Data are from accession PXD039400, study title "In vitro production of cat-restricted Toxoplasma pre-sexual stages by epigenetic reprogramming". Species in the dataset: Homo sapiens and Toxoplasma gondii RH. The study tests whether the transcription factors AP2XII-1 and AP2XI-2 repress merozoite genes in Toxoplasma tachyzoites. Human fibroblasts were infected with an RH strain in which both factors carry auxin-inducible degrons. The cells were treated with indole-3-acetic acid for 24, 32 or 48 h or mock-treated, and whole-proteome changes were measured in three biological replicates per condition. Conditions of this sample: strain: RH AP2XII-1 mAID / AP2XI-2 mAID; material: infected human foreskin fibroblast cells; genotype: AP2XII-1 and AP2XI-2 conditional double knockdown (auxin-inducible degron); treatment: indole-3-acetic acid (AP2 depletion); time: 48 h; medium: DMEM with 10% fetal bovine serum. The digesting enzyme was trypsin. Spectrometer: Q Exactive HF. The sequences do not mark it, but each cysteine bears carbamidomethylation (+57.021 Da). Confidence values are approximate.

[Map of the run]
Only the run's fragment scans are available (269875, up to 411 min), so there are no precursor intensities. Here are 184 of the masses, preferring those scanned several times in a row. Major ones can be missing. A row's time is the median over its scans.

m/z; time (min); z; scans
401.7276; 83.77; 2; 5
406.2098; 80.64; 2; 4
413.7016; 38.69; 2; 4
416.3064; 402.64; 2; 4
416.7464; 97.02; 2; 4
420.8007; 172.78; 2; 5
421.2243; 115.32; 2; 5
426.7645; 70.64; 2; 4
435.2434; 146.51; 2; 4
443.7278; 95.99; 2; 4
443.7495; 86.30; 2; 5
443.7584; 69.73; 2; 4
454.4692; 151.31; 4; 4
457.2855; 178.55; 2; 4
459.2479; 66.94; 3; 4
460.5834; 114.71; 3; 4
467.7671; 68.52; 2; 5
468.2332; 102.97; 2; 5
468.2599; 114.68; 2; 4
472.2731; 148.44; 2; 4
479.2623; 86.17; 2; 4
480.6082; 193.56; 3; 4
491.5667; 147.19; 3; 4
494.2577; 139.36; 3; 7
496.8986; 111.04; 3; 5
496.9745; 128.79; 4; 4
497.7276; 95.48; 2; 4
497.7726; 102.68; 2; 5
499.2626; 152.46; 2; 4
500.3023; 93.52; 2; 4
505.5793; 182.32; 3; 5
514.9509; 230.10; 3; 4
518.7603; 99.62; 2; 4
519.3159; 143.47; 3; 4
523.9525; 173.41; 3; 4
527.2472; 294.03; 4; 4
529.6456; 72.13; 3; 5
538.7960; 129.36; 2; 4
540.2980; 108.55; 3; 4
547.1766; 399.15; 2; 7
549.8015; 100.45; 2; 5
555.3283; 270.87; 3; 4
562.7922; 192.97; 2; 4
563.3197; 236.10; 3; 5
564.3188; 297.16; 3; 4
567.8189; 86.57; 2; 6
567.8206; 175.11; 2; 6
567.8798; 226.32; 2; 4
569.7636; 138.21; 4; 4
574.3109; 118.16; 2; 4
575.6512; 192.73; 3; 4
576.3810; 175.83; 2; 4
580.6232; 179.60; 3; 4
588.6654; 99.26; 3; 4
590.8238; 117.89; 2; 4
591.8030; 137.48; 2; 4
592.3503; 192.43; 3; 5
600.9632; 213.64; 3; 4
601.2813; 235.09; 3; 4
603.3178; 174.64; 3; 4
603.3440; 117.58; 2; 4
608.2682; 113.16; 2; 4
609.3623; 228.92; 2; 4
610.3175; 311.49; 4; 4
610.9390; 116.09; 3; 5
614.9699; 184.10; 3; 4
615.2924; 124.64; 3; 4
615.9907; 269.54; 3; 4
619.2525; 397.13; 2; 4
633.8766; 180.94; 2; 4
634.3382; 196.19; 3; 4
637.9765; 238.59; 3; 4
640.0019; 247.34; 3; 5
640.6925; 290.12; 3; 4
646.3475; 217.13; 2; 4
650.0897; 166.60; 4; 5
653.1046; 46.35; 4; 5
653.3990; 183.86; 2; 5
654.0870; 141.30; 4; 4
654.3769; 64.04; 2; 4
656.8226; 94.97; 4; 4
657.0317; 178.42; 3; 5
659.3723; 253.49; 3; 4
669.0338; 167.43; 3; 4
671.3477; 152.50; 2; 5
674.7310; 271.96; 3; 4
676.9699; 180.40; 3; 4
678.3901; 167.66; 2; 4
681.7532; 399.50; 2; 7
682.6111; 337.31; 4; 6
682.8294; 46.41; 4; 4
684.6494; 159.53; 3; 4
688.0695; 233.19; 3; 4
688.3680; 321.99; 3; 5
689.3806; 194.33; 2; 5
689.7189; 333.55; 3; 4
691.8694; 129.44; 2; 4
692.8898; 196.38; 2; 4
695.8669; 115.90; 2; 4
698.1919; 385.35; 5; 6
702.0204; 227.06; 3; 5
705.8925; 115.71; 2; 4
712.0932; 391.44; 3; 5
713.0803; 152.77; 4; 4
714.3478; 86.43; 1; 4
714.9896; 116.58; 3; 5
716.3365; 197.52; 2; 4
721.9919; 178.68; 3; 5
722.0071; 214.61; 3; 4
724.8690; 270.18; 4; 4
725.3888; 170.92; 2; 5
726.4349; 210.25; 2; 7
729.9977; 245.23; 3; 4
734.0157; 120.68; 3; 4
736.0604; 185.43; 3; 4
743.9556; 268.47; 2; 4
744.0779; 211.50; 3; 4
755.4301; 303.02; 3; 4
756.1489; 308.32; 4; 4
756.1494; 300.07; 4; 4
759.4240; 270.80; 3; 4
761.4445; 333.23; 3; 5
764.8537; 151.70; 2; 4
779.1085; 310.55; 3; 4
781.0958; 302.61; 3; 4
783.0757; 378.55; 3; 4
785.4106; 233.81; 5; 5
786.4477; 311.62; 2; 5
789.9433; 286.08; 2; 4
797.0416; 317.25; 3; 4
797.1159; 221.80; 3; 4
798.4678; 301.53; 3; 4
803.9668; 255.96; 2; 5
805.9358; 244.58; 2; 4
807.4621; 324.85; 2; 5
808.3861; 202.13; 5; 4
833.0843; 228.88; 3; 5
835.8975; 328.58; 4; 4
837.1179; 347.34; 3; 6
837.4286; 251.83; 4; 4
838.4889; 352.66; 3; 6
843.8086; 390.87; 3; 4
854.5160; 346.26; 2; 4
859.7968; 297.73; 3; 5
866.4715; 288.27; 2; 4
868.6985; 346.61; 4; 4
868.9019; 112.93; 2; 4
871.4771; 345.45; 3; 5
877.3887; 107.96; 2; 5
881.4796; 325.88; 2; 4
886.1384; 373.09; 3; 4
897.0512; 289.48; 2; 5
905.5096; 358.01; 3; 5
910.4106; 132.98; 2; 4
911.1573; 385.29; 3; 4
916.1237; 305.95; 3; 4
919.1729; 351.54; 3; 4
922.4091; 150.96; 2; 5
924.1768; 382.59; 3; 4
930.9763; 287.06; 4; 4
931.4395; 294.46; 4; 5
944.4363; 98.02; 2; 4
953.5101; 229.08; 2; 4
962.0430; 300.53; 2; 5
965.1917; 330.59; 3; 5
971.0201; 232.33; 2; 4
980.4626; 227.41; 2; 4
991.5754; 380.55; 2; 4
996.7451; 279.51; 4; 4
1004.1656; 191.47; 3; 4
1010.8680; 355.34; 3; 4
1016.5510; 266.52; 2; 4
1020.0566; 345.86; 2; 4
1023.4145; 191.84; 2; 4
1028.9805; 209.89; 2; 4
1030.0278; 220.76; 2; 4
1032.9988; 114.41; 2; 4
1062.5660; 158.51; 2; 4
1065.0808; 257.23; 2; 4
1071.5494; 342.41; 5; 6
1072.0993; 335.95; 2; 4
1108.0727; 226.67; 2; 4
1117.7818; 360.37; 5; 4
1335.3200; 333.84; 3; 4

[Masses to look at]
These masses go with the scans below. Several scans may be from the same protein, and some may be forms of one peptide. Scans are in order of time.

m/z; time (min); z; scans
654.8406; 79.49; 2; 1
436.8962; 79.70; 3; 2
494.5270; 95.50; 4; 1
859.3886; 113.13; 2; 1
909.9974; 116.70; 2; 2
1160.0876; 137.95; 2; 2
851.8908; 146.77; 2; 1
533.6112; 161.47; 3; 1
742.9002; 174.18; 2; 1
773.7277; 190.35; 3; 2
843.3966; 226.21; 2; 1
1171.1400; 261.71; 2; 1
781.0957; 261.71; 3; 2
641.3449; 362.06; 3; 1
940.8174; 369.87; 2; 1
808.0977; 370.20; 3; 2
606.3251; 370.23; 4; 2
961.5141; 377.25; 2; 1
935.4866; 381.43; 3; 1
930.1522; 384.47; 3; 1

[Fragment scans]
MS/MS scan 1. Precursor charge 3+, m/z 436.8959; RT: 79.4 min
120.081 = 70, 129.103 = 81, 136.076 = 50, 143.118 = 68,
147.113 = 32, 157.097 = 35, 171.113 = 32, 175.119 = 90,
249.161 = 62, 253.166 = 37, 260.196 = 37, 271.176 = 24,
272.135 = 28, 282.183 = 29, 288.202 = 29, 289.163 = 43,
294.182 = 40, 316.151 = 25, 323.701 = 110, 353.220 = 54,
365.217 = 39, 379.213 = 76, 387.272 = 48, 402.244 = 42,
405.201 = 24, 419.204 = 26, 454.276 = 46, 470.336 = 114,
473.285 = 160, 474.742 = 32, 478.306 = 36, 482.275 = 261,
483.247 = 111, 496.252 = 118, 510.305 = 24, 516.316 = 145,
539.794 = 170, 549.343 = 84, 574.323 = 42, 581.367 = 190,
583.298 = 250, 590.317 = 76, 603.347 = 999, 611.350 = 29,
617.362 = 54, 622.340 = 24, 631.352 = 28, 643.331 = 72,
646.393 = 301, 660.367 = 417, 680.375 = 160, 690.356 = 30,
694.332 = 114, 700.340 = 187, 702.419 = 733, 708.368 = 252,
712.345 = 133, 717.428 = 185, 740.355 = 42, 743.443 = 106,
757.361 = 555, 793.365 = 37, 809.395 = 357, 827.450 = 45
Call: ETLRPEFFNR
Confidence: near certain, 99%
Fragment assignments:
| m/z | ion |
|---|---|
| 120.081 | immonium F |
| 175.119 | y(1) |
| 272.135 | y(2)-17 |
| 289.163 | y(2) |
| 405.201 | y(6)^2+ |
| 419.204 | y(3)-17 |
| 474.742 | y(7)-17^2+ |
| 482.275 | b(4)-18 |
| 483.247 | y(7)^2+ |
| 539.794 | y(8)^2+ |
| 583.298 | y(4) |
| 590.317 | y(9)^2+ |
| 694.332 | y(5)-18 |
| 708.368 | b(6)-18 |
| 712.345 | y(5) |
| 809.395 | y(6) |
Further peaks fit a co-eluting peptide: GLVSEVIR, 2+, precursor 436.77. Ions: b(2) 171.113, y(2) 288.202, y(3) 387.272, y(4) 516.316, y(5) 603.347, y(6) 702.419

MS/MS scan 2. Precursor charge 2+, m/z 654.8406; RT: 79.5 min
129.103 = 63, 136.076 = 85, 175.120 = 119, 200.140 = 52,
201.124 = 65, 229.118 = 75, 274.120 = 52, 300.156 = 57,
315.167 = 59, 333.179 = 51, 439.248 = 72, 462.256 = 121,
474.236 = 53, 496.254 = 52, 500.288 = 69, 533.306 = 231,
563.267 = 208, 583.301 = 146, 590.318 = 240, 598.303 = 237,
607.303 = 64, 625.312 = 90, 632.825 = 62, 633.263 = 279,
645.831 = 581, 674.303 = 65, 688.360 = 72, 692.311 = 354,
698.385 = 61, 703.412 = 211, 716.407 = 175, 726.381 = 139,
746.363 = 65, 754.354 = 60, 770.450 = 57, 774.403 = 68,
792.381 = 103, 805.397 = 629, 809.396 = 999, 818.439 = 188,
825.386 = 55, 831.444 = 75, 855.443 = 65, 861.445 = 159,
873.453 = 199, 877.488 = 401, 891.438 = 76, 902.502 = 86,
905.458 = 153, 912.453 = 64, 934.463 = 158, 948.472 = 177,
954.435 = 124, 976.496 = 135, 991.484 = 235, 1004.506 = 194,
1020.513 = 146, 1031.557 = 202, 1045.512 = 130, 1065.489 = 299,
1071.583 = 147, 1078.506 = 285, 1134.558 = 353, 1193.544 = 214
Same neutral mass as scan 1, in a different charge state and at about the same time. Shared peaks include scan 1's y(1), y(4), y(6) and y(9)^2+.
Call: ETLRPEFFNR
Confidence: near certain, 99%
Fragment assignments:
| m/z | ion |
|---|---|
| 175.120 | y(1) |
| 500.288 | b(4) |
| 583.301 | y(4) |
| 590.318 | y(9)^2+ |
| 645.831 | parent-18^2+ |
| 698.385 | a(6) |
| 726.381 | b(6) |
| 809.396 | y(6) |
| 855.443 | b(7)-18 |
| 873.453 | b(7) |
| 948.472 | y(7)-17 |
| 1020.513 | b(8) |
| 1134.558 | b(9) |
Further peaks fit a co-eluting peptide: LDSWLETEEGK, 2+, precursor 653.81. Ions: b(2) 229.118, y(3) 333.179, y(5) 563.267, y(6) 692.311, y(7) 805.397, y(9) 1078.506

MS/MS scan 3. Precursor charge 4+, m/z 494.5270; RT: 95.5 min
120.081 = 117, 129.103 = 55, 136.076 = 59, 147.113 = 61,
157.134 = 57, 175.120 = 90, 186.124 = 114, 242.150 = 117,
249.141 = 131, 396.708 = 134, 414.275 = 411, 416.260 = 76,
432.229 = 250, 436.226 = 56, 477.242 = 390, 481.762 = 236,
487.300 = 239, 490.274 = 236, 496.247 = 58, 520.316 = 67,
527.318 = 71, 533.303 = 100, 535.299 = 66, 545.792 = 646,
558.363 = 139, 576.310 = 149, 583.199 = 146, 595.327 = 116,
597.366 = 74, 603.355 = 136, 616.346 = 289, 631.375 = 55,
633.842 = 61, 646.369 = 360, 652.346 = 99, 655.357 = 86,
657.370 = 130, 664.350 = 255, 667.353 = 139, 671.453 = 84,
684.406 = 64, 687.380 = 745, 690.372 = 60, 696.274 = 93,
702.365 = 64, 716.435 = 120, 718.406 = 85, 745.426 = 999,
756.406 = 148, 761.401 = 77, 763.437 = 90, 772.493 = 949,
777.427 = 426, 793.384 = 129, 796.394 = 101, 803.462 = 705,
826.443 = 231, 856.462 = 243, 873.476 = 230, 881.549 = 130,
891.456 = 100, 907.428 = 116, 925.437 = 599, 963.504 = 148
Call: RVVGQDHAVQVVAEAIQR
Confidence: near certain, 99%
Fragment assignments:
| m/z | ion |
|---|---|
| 175.120 | y(1) |
| 396.708 | b(7)^2+ |
| 416.260 | y(3) |
| 432.229 | b(8)^2+ |
| 481.762 | b(9)^2+ |
| 487.300 | y(4) |
| 490.274 | parent-17^4+ |
| 545.792 | b(10)^2+ |
| 595.327 | b(11)^2+ |
| 616.346 | y(5) |
| 655.357 | b(6) |
| 687.380 | y(6) |

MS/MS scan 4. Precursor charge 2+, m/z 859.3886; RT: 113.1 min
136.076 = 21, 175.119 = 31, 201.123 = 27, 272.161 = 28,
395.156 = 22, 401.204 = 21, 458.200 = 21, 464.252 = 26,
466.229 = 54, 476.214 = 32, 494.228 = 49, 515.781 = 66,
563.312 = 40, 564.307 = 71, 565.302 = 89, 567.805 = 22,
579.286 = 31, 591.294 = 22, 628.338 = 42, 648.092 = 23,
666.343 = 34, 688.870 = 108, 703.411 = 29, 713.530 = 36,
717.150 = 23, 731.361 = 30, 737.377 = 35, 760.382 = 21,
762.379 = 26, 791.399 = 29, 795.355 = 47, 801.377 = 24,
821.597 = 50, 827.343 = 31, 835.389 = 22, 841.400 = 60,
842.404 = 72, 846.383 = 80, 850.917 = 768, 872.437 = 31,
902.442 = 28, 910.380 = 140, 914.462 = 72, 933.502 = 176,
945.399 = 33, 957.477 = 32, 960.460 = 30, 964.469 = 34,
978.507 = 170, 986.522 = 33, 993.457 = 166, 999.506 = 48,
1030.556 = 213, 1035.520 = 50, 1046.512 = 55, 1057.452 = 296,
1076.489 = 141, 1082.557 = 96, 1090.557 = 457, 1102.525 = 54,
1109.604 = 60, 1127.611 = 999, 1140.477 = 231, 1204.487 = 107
Call: SLAELM[+15.9949]FDSEDAM[+15.9949]VK
Confidence: very likely, 90%
Fragment assignments:
| m/z | ion |
|---|---|
| 201.123 | b(2) |
| 272.161 | b(3) |
| 401.204 | b(4) |
| 464.252 | y(4) |
| 579.286 | y(5) |
| 731.361 | y(7)-64 |
| 795.355 | y(7) |
| 846.383 | y(8)-64 |
| 910.380 | y(8) |
| 993.457 | y(9)-64 |
| 1057.452 | y(9) |
| 1204.487 | y(10) |

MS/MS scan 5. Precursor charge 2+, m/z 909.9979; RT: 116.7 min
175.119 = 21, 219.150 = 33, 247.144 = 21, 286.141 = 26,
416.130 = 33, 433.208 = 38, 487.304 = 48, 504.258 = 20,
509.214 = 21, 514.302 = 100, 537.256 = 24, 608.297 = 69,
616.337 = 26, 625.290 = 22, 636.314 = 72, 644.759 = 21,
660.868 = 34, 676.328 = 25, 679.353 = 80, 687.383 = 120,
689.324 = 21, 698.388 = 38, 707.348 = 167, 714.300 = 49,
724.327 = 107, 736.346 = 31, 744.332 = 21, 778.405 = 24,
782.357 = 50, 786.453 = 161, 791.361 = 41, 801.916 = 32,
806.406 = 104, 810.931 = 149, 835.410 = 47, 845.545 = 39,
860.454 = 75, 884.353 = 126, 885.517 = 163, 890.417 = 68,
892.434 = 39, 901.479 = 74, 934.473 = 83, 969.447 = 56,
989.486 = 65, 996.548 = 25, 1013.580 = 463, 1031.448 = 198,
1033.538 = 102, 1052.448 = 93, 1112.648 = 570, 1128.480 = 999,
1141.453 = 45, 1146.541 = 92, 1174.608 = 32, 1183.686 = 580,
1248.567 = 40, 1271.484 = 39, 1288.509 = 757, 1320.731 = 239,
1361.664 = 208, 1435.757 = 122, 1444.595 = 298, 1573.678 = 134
Relative to scan 3, this peptide measures about 156.10 Da lighter. Recurring here: that scan's y(1), y(4), y(5) and y(6).
Call: VVGQDHAVQVVAEAIQR
Confidence: near certain, 99%
Fragment assignments:
| m/z | ion |
|---|---|
| 175.119 | y(1) |
| 487.304 | y(4) |
| 616.337 | y(5) |
| 636.314 | b(6) |
| 660.868 | y(12)^2+ |
| 679.353 | a(7) |
| 687.383 | y(6) |
| 689.324 | b(7)-18 |
| 707.348 | b(7) |
| 786.453 | y(7) |
| 801.916 | y(15)-18^2+ |
| 806.406 | b(8) |
| 810.931 | y(15)^2+ |
| 860.454 | y(16)^2+ |
| 885.517 | y(8) |
| 901.479 | parent-17^2+ |
| 934.473 | b(9) |
| 996.548 | y(9)-17 |
| 1013.580 | y(9) |
| 1033.538 | b(10) |
| 1112.648 | y(10) |
| 1183.686 | y(11) |
| 1320.731 | y(12) |
| 1435.757 | y(13) |

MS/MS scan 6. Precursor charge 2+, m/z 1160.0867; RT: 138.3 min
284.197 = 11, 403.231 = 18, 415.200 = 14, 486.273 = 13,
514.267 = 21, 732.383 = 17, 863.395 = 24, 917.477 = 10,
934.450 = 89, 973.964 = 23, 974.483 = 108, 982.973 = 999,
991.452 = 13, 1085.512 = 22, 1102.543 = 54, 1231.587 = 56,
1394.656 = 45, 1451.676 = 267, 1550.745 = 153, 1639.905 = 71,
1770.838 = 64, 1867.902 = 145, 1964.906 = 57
Call: LLGAPPGYVGYEQGGQLTDEVR
Confidence: near certain, 99%
Fragment assignments:
| m/z | ion |
|---|---|
| 284.197 | b(3) |
| 403.231 | y(3) |
| 415.200 | internal PPGY |
| 514.267 | internal PPGYV |
| 732.383 | y(6) |
| 917.477 | y(8) |
| 934.450 | y(17)^2+ |
| 973.964 | y(18)-18^2+ |
| 974.483 | y(9) |
| 982.973 | y(18)^2+ |
| 1085.512 | y(10)-17 |
| 1102.543 | y(10) |
| 1231.587 | y(11) |
| 1394.656 | y(12) |
| 1451.676 | y(13) |
| 1550.745 | y(14) |
| 1770.838 | y(16) |
| 1867.902 | y(17) |
| 1964.906 | y(18) |

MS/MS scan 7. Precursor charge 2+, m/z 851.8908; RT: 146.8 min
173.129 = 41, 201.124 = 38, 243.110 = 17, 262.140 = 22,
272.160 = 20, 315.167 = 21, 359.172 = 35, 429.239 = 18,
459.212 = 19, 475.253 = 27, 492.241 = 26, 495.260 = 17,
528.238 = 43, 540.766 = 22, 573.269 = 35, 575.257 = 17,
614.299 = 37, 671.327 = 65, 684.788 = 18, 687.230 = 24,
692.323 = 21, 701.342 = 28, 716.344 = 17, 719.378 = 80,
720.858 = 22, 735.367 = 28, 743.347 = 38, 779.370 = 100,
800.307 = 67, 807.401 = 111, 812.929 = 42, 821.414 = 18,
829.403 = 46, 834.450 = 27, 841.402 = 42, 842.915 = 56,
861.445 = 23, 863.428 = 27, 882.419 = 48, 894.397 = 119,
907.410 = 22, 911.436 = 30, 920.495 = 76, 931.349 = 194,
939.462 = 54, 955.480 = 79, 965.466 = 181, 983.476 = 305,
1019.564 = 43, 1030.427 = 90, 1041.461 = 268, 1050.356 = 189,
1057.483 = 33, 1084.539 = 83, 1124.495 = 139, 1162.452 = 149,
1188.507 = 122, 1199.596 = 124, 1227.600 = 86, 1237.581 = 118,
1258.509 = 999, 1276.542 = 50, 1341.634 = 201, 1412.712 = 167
Call: SLAELM[+15.9949]FDSEDAMVK picked at isotope +1
Confidence: likely, 80%
Also possible: other [long shot, 20%]
Fragment assignments:
| m/z | ion |
|---|---|
| 173.129 | a(2) |
| 201.124 | b(2) |
| 272.160 | b(3) |
| 692.323 | y(6) |
| 779.370 | y(7) |
| 894.397 | y(8) |
| 1041.461 | y(9) |
| 1124.495 | y(10)-64 |
| 1188.507 | y(10) |
| 1237.581 | y(11)-64 |

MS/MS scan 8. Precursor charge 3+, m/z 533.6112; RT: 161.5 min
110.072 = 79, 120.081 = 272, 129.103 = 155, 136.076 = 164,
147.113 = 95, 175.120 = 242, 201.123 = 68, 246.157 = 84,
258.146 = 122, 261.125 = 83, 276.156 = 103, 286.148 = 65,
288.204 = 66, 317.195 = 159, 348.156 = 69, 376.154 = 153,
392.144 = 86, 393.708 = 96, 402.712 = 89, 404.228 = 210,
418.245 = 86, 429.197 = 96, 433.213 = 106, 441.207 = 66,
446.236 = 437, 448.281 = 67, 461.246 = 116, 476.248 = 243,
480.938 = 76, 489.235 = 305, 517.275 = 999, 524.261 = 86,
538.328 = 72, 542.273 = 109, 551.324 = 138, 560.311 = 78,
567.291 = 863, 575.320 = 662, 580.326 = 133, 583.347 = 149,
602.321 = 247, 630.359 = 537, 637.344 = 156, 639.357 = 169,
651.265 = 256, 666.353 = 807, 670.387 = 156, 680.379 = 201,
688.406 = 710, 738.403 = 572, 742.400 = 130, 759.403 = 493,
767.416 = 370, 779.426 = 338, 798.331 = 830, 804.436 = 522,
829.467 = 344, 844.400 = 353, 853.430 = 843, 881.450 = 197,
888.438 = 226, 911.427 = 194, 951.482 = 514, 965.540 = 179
Call: KPYSVILFDEMEK
Confidence: near certain, 99%
Fragment assignments:
| m/z | ion |
|---|---|
| 120.081 | immonium F |
| 129.103 | y(1)-18 |
| 136.076 | immonium Y |
| 147.113 | y(1) |
| 258.146 | y(2)-18 |
| 276.156 | y(2) |
| 348.156 | internal PYS |
| 392.144 | internal FDE |
| 476.248 | b(4) |
| 560.311 | internal PYSVI |
| 575.320 | b(5) |
| 651.265 | y(5) |
| 670.387 | b(6)-18 |
| 688.406 | b(6) |
| 798.331 | y(6) |
| 911.427 | y(7) |

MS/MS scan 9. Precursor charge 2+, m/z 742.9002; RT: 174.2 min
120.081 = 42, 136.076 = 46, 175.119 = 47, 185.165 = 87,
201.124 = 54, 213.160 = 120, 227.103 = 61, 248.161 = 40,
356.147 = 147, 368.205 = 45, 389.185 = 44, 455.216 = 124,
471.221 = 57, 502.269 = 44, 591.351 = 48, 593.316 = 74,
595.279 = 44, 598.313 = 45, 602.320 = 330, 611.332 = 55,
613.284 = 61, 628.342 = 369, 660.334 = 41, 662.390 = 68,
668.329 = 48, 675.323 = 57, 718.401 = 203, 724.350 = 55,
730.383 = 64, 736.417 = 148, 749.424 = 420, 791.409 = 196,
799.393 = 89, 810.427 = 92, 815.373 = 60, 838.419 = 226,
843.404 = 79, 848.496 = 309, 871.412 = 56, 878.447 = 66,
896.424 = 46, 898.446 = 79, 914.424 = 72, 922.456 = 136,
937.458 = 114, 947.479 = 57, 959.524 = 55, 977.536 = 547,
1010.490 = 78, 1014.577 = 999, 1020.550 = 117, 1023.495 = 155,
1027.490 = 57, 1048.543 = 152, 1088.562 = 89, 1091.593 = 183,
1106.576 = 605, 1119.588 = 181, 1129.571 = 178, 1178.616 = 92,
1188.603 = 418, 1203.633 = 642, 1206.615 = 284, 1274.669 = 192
Call: AGLNDPNRPIASLF
Confidence: likely, 70%
Also possible: other [long shot, 30%]
Fragment assignments:
| m/z | ion |
|---|---|
| 120.081 | immonium F |
| 368.205 | internal PNR |
| 471.221 | b(5) |
| 810.427 | a(8) |
| 838.419 | b(8) |
| 1014.577 | y(9) |
| 1048.543 | b(10) |
| 1091.593 | a(11) |
| 1119.588 | b(11) |
| 1188.603 | b(12)-18 |
| 1206.615 | b(12) |

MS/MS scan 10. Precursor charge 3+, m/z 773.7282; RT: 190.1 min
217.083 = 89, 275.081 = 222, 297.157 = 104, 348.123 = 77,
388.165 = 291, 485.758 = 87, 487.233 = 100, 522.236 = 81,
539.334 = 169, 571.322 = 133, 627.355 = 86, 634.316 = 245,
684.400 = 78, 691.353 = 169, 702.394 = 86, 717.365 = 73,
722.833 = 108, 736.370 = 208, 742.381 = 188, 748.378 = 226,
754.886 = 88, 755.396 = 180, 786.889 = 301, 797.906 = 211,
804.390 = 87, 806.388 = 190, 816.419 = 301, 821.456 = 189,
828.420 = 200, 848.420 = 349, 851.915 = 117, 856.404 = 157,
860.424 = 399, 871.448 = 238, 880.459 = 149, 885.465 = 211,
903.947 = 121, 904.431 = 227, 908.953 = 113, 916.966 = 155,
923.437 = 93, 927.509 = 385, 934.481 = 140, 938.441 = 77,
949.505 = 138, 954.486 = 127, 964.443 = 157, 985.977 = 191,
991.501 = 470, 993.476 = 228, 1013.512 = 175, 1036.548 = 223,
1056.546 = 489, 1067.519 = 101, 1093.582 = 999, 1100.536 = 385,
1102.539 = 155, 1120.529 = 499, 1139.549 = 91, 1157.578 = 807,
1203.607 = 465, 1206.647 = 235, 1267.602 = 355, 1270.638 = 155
Call: NCIVIFTSNLGSQHILEM[+15.9949]AR
Confidence: near certain, 99%
Fragment assignments:
| m/z | ion |
|---|---|
| 275.081 | b(2) |
| 388.165 | b(3) |
| 487.233 | b(4) |
| 522.236 | y(4) |
| 571.322 | y(5)-64 |
| 684.400 | y(6)-64 |
| 736.370 | y(13)^2+ |
| 786.889 | y(14)^2+ |
| 821.456 | y(7)-64 |
| 828.420 | y(15)-64^2+ |
| 848.420 | b(7) |
| 851.915 | y(15)-17^2+ |
| 860.424 | y(15)^2+ |
| 885.465 | y(7) |
| 916.966 | y(16)^2+ |
| 1013.512 | y(8) |
| 1036.548 | y(9)-64 |
| 1100.536 | y(9) |
| 1139.549 | y(10)-18 |
| 1157.578 | y(10) |
| 1206.647 | y(11)-64 |
| 1270.638 | y(11) |
Further peaks fit a co-eluting peptide: TDMFQTVDLFEGKDM[+15.9949]AAVQR, 3+, precursor 773.37. Ions: b(2) 217.083, b(3) 348.123, y(6) 691.353, y(9) 991.501, y(11) 1267.602

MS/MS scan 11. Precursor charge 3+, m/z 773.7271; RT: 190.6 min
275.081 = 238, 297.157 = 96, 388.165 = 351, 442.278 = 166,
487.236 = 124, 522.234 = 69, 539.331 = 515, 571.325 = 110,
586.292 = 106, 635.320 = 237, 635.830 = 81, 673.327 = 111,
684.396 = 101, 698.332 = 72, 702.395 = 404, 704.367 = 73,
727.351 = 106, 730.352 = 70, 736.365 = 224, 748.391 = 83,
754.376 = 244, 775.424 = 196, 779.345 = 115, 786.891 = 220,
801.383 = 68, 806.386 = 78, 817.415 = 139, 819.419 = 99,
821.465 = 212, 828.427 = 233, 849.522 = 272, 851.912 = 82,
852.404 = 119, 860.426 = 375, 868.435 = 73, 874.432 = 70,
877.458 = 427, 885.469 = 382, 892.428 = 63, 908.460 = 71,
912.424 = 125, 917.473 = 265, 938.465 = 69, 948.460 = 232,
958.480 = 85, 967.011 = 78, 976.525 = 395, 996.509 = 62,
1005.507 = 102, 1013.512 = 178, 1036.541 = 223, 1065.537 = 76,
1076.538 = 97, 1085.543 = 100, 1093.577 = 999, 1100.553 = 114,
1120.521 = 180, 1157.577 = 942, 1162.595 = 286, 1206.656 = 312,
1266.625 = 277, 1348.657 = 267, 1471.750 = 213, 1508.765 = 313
Same precursor as scan 10. The peaks in common include that scan's y(4), y(7), y(8), y(9), y(10), y(13)^2+, y(14)^2+ and y(15)^2+.
Call: NCIVIFTSNLGSQHILEM[+15.9949]AR
Confidence: near certain, 99%
Fragment assignments:
| m/z | ion |
|---|---|
| 275.081 | b(2) |
| 388.165 | b(3) |
| 487.236 | b(4) |
| 522.234 | y(4) |
| 635.320 | y(5) |
| 635.830 | y(11)^2+ |
| 704.367 | y(13)-64^2+ |
| 727.351 | y(13)-18^2+ |
| 730.352 | b(6)-17 |
| 736.365 | y(13)^2+ |
| 748.391 | y(6) |
| 786.891 | y(14)^2+ |
| 821.465 | y(7)-64 |
| 828.427 | y(15)-64^2+ |
| 851.912 | y(15)-17^2+ |
| 860.426 | y(15)^2+ |
| 868.435 | y(7)-17 |
| 885.469 | y(7) |
| 908.460 | y(16)-17^2+ |
| 917.473 | b(8)-18 |
| 996.509 | y(8)-17 |
| 1013.512 | y(8) |
| 1093.577 | y(10)-64 |
| 1100.553 | y(9) |
| 1157.577 | y(10) |
| 1162.595 | b(10) |
| 1206.656 | y(11)-64 |
| 1471.750 | y(13) |

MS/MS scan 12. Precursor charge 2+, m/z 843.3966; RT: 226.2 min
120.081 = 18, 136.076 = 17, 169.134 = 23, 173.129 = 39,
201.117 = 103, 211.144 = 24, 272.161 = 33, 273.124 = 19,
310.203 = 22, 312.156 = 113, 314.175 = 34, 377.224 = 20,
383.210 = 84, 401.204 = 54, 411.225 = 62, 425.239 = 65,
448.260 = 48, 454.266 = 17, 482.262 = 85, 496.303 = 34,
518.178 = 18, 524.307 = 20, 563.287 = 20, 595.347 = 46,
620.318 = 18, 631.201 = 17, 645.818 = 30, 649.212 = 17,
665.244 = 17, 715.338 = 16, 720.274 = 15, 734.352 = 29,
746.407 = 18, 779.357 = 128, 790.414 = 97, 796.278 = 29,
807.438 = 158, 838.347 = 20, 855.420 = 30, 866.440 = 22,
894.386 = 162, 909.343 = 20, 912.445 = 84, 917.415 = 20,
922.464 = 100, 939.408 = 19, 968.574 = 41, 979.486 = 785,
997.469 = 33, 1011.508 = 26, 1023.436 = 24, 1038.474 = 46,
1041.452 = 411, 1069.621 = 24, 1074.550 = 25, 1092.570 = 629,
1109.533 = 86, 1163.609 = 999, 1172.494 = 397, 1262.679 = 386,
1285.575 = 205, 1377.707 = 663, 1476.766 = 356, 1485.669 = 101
Compared with scan 4, the neutral mass is about 31.98 Da lighter. The peaks in common include scan 4's b(3) and b(4). Shifted by that mass: scan 4's y(10) to 1172.494.
Call: SLAELMFDSEDAMVK
Confidence: near certain, 99%
Fragment assignments:
| m/z | ion |
|---|---|
| 120.081 | immonium F |
| 173.129 | a(2) |
| 272.161 | b(3) |
| 377.224 | y(3) |
| 401.204 | b(4) |
| 448.260 | y(4) |
| 563.287 | y(5) |
| 779.357 | y(7) |
| 894.386 | y(8) |
| 1023.436 | y(9)-18 |
| 1041.452 | y(9) |
| 1172.494 | y(10) |
| 1285.575 | y(11) |
| 1485.669 | y(13) |

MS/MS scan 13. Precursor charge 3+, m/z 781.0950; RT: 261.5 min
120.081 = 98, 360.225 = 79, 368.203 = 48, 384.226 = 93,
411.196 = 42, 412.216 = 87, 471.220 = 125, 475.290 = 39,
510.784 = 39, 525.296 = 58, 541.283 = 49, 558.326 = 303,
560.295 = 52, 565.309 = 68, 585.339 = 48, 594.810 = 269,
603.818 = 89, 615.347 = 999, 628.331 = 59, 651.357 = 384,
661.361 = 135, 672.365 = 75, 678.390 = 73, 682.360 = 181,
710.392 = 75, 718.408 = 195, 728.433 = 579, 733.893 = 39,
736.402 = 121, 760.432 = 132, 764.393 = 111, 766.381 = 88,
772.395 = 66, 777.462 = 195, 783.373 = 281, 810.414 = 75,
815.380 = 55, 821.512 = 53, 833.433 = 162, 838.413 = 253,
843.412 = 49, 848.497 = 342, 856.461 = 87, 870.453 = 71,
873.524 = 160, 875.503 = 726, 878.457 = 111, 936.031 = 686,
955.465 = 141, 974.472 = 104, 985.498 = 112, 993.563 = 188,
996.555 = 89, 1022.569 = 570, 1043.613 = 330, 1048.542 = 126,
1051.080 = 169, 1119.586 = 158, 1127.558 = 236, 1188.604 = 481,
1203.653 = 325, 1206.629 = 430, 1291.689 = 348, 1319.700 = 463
Call: AGLNDPNRPIASLFFLGPTGVGK
Confidence: near certain, 99%
Fragment assignments:
| m/z | ion |
|---|---|
| 120.081 | immonium F |
| 360.225 | y(4) |
| 368.203 | internal PNR |
| 411.196 | b(8)-17^2+ |
| 471.220 | b(5) |
| 558.326 | y(6) |
| 560.295 | b(11)^2+ |
| 594.810 | b(12)-18^2+ |
| 603.818 | b(12)^2+ |
| 615.347 | y(7) |
| 651.357 | b(13)-18^2+ |
| 728.433 | y(8) |
| 733.893 | b(14)^2+ |
| 838.413 | b(8) |
| 875.503 | y(9) |
| 936.031 | y(18)^2+ |
| 1022.569 | y(10) |
| 1048.542 | b(10) |
| 1119.586 | b(11) |
| 1188.604 | b(12)-18 |
| 1206.629 | b(12) |
| 1319.700 | b(13) |

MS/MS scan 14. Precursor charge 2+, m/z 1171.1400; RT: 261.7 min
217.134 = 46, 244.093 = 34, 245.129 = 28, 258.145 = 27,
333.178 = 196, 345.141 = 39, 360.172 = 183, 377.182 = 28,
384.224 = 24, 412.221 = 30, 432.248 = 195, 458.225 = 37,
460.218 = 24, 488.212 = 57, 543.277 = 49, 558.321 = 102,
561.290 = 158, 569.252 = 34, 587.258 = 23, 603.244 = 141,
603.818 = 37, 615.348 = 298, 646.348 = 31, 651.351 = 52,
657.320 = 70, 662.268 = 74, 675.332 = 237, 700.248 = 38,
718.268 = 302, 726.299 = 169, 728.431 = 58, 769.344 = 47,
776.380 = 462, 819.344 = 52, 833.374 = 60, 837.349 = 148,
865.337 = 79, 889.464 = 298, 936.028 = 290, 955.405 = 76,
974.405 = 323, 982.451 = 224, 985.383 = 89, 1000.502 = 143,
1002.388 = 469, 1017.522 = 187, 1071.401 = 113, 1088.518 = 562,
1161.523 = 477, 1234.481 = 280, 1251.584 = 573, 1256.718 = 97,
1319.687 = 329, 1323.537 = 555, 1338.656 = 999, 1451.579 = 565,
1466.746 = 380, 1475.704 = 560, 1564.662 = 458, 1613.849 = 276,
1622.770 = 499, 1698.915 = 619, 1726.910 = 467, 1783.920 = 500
Same neutral mass as scan 13, at another charge and at about the same time. Shared peaks include scan 13's b(12)^2+, b(13), y(6), y(7), y(8) and y(18)^2+.
Call: AGLNDPNRPIASLFFLGPTGVGK
Confidence: very likely, 90%
Fragment assignments:
| m/z | ion |
|---|---|
| 558.321 | y(6) |
| 603.818 | b(12)^2+ |
| 615.348 | y(7) |
| 651.351 | b(13)-18^2+ |
| 728.431 | y(8) |
| 936.028 | y(18)^2+ |
| 1319.687 | b(13) |
| 1466.746 | b(14) |
| 1613.849 | b(15) |
| 1698.915 | a(16) |
| 1726.910 | b(16) |
| 1783.920 | b(17) |

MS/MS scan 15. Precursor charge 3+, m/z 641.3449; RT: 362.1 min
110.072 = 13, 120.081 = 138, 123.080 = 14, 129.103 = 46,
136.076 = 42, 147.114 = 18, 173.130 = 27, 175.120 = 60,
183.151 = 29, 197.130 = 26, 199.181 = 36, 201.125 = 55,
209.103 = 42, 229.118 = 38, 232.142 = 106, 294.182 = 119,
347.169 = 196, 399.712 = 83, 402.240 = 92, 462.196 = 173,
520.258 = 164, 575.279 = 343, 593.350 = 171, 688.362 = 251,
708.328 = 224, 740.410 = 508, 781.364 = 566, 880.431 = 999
Call: AHPDVFNVLLQILDDGR
Confidence: near certain, 99%
Fragment assignments:
| m/z | ion |
|---|---|
| 110.072 | immonium H |
| 120.081 | immonium F |
| 175.120 | y(1) |
| 201.125 | internal LD-28 |
| 209.103 | b(2) |
| 229.118 | internal LD |
| 232.142 | y(2) |
| 347.169 | y(3) |
| 399.712 | y(7)-18^2+ |
| 462.196 | y(4) |
| 520.258 | b(5) |
| 575.279 | y(5) |
| 688.362 | y(6) |
| 781.364 | b(7) |
| 880.431 | b(8) |

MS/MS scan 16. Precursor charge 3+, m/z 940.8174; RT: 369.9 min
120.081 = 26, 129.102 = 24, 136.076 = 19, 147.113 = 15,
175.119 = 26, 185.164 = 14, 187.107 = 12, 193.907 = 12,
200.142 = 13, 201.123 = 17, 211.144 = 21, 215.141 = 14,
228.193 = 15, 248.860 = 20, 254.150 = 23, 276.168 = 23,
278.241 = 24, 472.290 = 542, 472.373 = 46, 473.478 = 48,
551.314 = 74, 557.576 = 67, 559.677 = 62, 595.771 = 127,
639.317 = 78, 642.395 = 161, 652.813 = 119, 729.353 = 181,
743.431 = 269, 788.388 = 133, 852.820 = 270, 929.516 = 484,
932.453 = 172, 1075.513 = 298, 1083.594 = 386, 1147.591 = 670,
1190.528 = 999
Call: M[+15.9949]LRDEVTVDDIATVVAM[+15.9949]WTGIPVTR
Confidence: very likely, 90%
Fragment assignments:
| m/z | ion |
|---|---|
| 175.119 | y(1) |
| 201.123 | internal VT |
| 211.144 | internal IP |
| 276.168 | y(2) |
| 472.290 | y(4) |
| 595.771 | b(10)^2+ |
| 642.395 | y(6) |
| 729.353 | b(13)-18^2+ |
| 743.431 | y(7) |
| 929.516 | y(8) |
| 1075.513 | b(9) |
| 1083.594 | y(10)-64 |
| 1147.591 | y(10) |
| 1190.528 | b(10) |

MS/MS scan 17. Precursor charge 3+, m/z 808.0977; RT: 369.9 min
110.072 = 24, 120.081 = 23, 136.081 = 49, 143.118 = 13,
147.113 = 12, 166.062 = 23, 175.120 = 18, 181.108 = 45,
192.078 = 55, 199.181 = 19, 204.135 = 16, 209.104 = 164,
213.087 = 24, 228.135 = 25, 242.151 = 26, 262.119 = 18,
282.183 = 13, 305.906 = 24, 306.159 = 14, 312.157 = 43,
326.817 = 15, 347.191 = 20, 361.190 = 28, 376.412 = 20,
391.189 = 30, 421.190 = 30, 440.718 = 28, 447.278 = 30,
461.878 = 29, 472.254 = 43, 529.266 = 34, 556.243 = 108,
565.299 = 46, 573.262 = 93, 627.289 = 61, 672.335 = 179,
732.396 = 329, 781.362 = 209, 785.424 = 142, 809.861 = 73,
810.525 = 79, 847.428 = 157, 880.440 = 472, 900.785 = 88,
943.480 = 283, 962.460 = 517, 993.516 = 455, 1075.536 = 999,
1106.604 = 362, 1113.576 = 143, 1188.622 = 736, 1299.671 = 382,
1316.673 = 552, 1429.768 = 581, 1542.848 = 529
Relative to scan 15, this peptide measures about 500.26 Da heavier. Shared peaks include that scan's b(2), b(7) and b(8). Moved by the same mass: scan 15's y(2) to 732.396 (y(7) here), y(3) to 847.428 (y(8) here), y(4) to 962.460 (y(9) here), y(5) to 1075.536 (y(10) here), y(6) to 1188.622 (y(11) here).
Call: AHPDVFNVLLQILDDGRVTDGK
Confidence: near certain, 99%
Fragment assignments:
| m/z | ion |
|---|---|
| 110.072 | immonium H |
| 120.081 | immonium F |
| 147.113 | y(1) |
| 181.108 | a(2) |
| 204.135 | y(2) |
| 209.104 | b(2) |
| 213.087 | internal PD |
| 242.151 | internal LQ |
| 262.119 | internal FN |
| 306.159 | b(3) |
| 312.157 | internal PDV |
| 361.190 | internal VFN |
| 391.189 | b(7)^2+ |
| 421.190 | b(4) |
| 440.718 | b(8)^2+ |
| 472.254 | internal RVTD |
| 529.266 | y(10)-18^2+ |
| 672.335 | internal PDVFNV |
| 732.396 | y(7) |
| 781.362 | b(7) |
| 847.428 | y(8) |
| 880.440 | b(8) |
| 962.460 | y(9) |
| 993.516 | b(9) |
| 1075.536 | y(10) |
| 1106.604 | b(10) |
| 1188.622 | y(11) |
| 1299.671 | y(12)-17 |
| 1316.673 | y(12) |
| 1429.768 | y(13) |
| 1542.848 | y(14) |

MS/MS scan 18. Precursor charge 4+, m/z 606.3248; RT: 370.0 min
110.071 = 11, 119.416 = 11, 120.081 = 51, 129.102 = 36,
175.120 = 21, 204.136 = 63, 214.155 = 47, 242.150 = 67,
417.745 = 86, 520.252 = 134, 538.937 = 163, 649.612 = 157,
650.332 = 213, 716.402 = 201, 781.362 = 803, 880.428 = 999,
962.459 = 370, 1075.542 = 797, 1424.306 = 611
Same neutral mass as scan 17, in a different charge state and at about the same time. Shared peaks include scan 17's b(7), b(8), y(2), y(9) and y(10).
Call: AHPDVFNVLLQILDDGRVTDGK
Confidence: very likely, 90%
Fragment assignments:
| m/z | ion |
|---|---|
| 110.071 | immonium H |
| 120.081 | immonium F |
| 129.102 | y(1)-18 |
| 204.136 | y(2) |
| 214.155 | internal LQ-28 |
| 242.150 | internal LQ |
| 520.252 | b(5) |
| 650.332 | y(12)-17^2+ |
| 781.362 | b(7) |
| 880.428 | b(8) |
| 962.459 | y(9) |
| 1075.542 | y(10) |

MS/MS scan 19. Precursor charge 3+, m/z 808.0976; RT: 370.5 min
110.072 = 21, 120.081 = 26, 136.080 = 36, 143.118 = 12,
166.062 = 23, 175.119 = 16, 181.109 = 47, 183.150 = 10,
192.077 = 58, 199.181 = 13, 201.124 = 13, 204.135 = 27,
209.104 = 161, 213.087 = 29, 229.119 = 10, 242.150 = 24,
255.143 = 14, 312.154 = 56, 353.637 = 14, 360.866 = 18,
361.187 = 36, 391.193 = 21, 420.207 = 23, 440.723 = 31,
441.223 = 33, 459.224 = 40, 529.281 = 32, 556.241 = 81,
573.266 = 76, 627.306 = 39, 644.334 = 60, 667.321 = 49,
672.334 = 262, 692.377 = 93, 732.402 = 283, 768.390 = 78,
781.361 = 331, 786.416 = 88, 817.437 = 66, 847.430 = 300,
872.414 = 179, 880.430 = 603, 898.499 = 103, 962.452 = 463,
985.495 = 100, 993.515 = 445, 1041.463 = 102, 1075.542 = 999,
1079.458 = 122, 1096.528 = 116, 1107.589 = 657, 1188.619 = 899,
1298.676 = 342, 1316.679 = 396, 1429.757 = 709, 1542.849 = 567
Same precursor as scan 17. The peaks in common include that scan's y(7), y(8), y(9), y(10), y(11), y(12), y(13) and y(14).
Call: AHPDVFNVLLQILDDGRVTDGK
Confidence: near certain, 99%
Fragment assignments:
| m/z | ion |
|---|---|
| 110.072 | immonium H |
| 120.081 | immonium F |
| 181.109 | a(2) |
| 201.124 | internal VT |
| 204.135 | y(2) |
| 209.104 | b(2) |
| 213.087 | internal PD |
| 229.119 | internal LD |
| 242.150 | internal LQ |
| 312.154 | internal PDV |
| 361.187 | internal VFN |
| 420.207 | y(4) |
| 440.723 | b(8)^2+ |
| 441.223 | b(8)^2+ 13C |
| 459.224 | internal PDVF |
| 573.266 | internal PDVFN |
| 667.321 | b(6) |
| 672.334 | internal PDVFNV |
| 732.402 | y(7) |
| 781.361 | b(7) |
| 847.430 | y(8) |
| 880.430 | b(8) |
| 962.452 | y(9) |
| 993.515 | b(9) |
| 1075.542 | y(10) |
| 1107.589 | y(20)^2+ |
| 1188.619 | y(11) |
| 1298.676 | y(12)-18 |
| 1316.679 | y(12) |
| 1429.757 | y(13) |
| 1542.849 | y(14) |

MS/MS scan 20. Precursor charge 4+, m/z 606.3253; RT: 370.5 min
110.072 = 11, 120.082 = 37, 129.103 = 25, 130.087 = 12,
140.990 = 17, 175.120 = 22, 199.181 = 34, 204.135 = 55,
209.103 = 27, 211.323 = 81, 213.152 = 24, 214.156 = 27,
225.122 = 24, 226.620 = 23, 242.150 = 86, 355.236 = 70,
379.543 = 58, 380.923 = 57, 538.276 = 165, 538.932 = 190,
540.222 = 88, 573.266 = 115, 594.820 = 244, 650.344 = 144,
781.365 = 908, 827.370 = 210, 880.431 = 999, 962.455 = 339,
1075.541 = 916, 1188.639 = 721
The same neutral mass as scan 17, in a different charge state. The peaks in common include that scan's b(2), b(7), b(8), y(2), y(9), y(10) and y(11).
Call: AHPDVFNVLLQILDDGRVTDGK
Confidence: very likely, 90%
Fragment assignments:
| m/z | ion |
|---|---|
| 110.072 | immonium H |
| 120.082 | immonium F |
| 129.103 | y(1)-18 |
| 130.087 | y(1)-17 |
| 204.135 | y(2) |
| 209.103 | b(2) |
| 214.156 | internal LQ-28 |
| 242.150 | internal LQ |
| 355.236 | internal LLQ |
| 538.276 | y(10)^2+ |
| 573.266 | internal PDVFN |
| 594.820 | y(11)^2+ |
| 781.365 | b(7) |
| 880.431 | b(8) |
| 962.455 | y(9) |
| 1075.541 | y(10) |
| 1188.639 | y(11) |

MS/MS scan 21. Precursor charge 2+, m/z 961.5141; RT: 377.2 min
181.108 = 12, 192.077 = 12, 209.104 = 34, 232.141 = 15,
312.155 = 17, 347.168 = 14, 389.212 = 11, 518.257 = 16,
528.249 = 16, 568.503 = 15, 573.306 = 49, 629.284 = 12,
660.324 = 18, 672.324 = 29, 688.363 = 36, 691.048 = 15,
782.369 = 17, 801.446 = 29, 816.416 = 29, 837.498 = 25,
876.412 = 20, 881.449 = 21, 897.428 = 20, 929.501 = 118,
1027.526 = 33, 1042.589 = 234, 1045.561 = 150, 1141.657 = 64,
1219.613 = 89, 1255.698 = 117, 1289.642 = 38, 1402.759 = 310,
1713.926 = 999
The same neutral mass as scan 15, in a different charge state, but 15 min later. The peaks in common include scan 15's b(2), y(2), y(3) and y(6).
Call: AHPDVFNVLLQILDDGR
Confidence: near certain, 99%
Fragment assignments:
| m/z | ion |
|---|---|
| 181.108 | a(2) |
| 209.104 | b(2) |
| 232.141 | y(2) |
| 312.155 | internal PDV |
| 347.168 | y(3) |
| 688.363 | y(6) |
| 816.416 | y(7) |
| 929.501 | y(8) |
| 1042.589 | y(9) |
| 1141.657 | y(10) |
| 1255.698 | y(11) |
| 1402.759 | y(12) |
| 1713.926 | y(15) |

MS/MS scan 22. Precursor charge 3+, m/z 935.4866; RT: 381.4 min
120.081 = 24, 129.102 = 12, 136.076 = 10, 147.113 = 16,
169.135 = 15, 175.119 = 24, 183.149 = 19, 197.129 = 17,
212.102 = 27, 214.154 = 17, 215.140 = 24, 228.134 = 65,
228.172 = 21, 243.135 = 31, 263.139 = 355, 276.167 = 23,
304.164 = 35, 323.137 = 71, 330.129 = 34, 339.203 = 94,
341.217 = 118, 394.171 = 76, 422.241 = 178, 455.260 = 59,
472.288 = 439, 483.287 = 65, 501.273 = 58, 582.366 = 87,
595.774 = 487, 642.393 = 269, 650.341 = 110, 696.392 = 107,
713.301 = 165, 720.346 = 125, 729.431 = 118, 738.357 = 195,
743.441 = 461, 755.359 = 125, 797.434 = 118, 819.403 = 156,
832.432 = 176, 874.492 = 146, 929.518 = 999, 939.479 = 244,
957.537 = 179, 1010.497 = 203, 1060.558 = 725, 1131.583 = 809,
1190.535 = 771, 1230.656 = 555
Relative to scan 16, the neutral mass is about 15.99 Da lighter. Shared peaks include that scan's b(10), b(10)^2+, y(1), y(2), y(4), y(6), y(7) and y(8).
Call: M[+15.9949]LRDEVTVDDIATVVAMWTGIPVTR
Confidence: very likely, 90%
Fragment assignments:
| m/z | ion |
|---|---|
| 175.119 | y(1) |
| 197.129 | b(2)-64 |
| 228.134 | y(4)-17^2+ |
| 276.167 | y(2) |
| 330.129 | internal VDD |
| 455.260 | y(4)-17 |
| 472.288 | y(4) |
| 595.774 | b(10)^2+ |
| 642.393 | y(6) |
| 738.357 | b(13)^2+ |
| 743.441 | y(7) |
| 929.518 | y(8) |
| 1060.558 | y(9) |
| 1190.535 | b(10) |
| 1230.656 | y(11) |

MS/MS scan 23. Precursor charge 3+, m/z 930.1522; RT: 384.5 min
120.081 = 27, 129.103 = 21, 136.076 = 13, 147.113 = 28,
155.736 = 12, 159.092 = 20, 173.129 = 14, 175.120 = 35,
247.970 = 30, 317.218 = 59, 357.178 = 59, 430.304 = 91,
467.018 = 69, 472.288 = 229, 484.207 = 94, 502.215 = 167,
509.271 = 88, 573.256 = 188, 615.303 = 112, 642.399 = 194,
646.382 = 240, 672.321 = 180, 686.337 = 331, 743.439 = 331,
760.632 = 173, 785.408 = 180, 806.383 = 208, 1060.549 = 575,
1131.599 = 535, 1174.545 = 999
Against scan 22, the neutral mass is about 16.00 Da lighter. The peaks in common include scan 22's y(1), y(4), y(6), y(7) and y(9). Shifted by that mass: scan 22's b(10) to 1174.545.
Call: MLRDEVTVDDIATVVAMWTGIPVTR
Confidence: very likely, 90%
Fragment assignments:
| m/z | ion |
|---|---|
| 159.092 | immonium W |
| 175.120 | y(1) |
| 472.288 | y(4) |
| 642.399 | y(6) |
| 743.439 | y(7) |
| 1060.549 | y(9) |
| 1131.599 | y(10) |
| 1174.545 | b(10) |

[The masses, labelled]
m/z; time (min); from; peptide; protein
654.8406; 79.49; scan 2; ETLRPEFFNR; Putative ClpB (A0A7J6KGD7)
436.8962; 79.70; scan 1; ETLRPEFFNR; Putative ClpB (A0A7J6KGD7)
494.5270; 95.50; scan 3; RVVGQDHAVQVVAEAIQR; Putative ClpB (A0A7J6KGD7)
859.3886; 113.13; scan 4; SLAELM[+15.9949]FDSEDAM[+15.9949]VK; Putative ClpB (A0A7J6KGD7)
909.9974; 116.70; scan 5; VVGQDHAVQVVAEAIQR; Putative ClpB (A0A7J6KGD7)
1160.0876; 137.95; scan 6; LLGAPPGYVGYEQGGQLTDEVR; Putative ClpB (A0A7J6KGD7)
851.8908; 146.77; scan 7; SLAELM[+15.9949]FDSEDAMVK picked at isotope +1 (uncertain); Putative ClpB (A0A7J6KGD7), if the peptide is right
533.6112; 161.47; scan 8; KPYSVILFDEMEK; Putative ClpB (A0A7J6KGD7)
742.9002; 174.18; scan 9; AGLNDPNRPIASLF (uncertain); Putative ClpB (A0A7J6KGD7), if the peptide is right
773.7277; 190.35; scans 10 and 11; NCIVIFTSNLGSQHILEM[+15.9949]AR; Putative ClpB (A0A7J6KGD7)
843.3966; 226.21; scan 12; SLAELMFDSEDAMVK; Putative ClpB (A0A7J6KGD7)
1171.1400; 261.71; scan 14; AGLNDPNRPIASLFFLGPTGVGK; Putative ClpB (A0A7J6KGD7)
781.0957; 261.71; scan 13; AGLNDPNRPIASLFFLGPTGVGK; Putative ClpB (A0A7J6KGD7)
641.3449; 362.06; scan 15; AHPDVFNVLLQILDDGR; Putative ClpB (A0A7J6KGD7)
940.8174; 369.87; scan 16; M[+15.9949]LRDEVTVDDIATVVAM[+15.9949]WTGIPVTR; Putative ClpB (A0A7J6KGD7)
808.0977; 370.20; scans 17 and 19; AHPDVFNVLLQILDDGRVTDGK; Putative ClpB (A0A7J6KGD7)
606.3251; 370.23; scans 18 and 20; AHPDVFNVLLQILDDGRVTDGK; Putative ClpB (A0A7J6KGD7)
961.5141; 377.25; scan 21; AHPDVFNVLLQILDDGR; Putative ClpB (A0A7J6KGD7)
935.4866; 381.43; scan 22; M[+15.9949]LRDEVTVDDIATVVAMWTGIPVTR; Putative ClpB (A0A7J6KGD7)
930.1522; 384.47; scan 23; MLRDEVTVDDIATVVAMWTGIPVTR; Putative ClpB (A0A7J6KGD7)

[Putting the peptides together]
- Scans 1, 2, 3, 4, 5, 6, 8, 10, 11, 12, 13, 14, 15, 16, 17, 18, 19, 20, 21, 22 and 23: 11 peptides of Putative ClpB (TGRH88_005800, A0A7J6KGD7, Toxoplasma gondii). These scans cover residues 684-708, 727-744, 747-769, 775-789, 804-825, 827-861, 869-888 and 906-915 of its 1022 residues. Scans 7 and 9 may belong here too.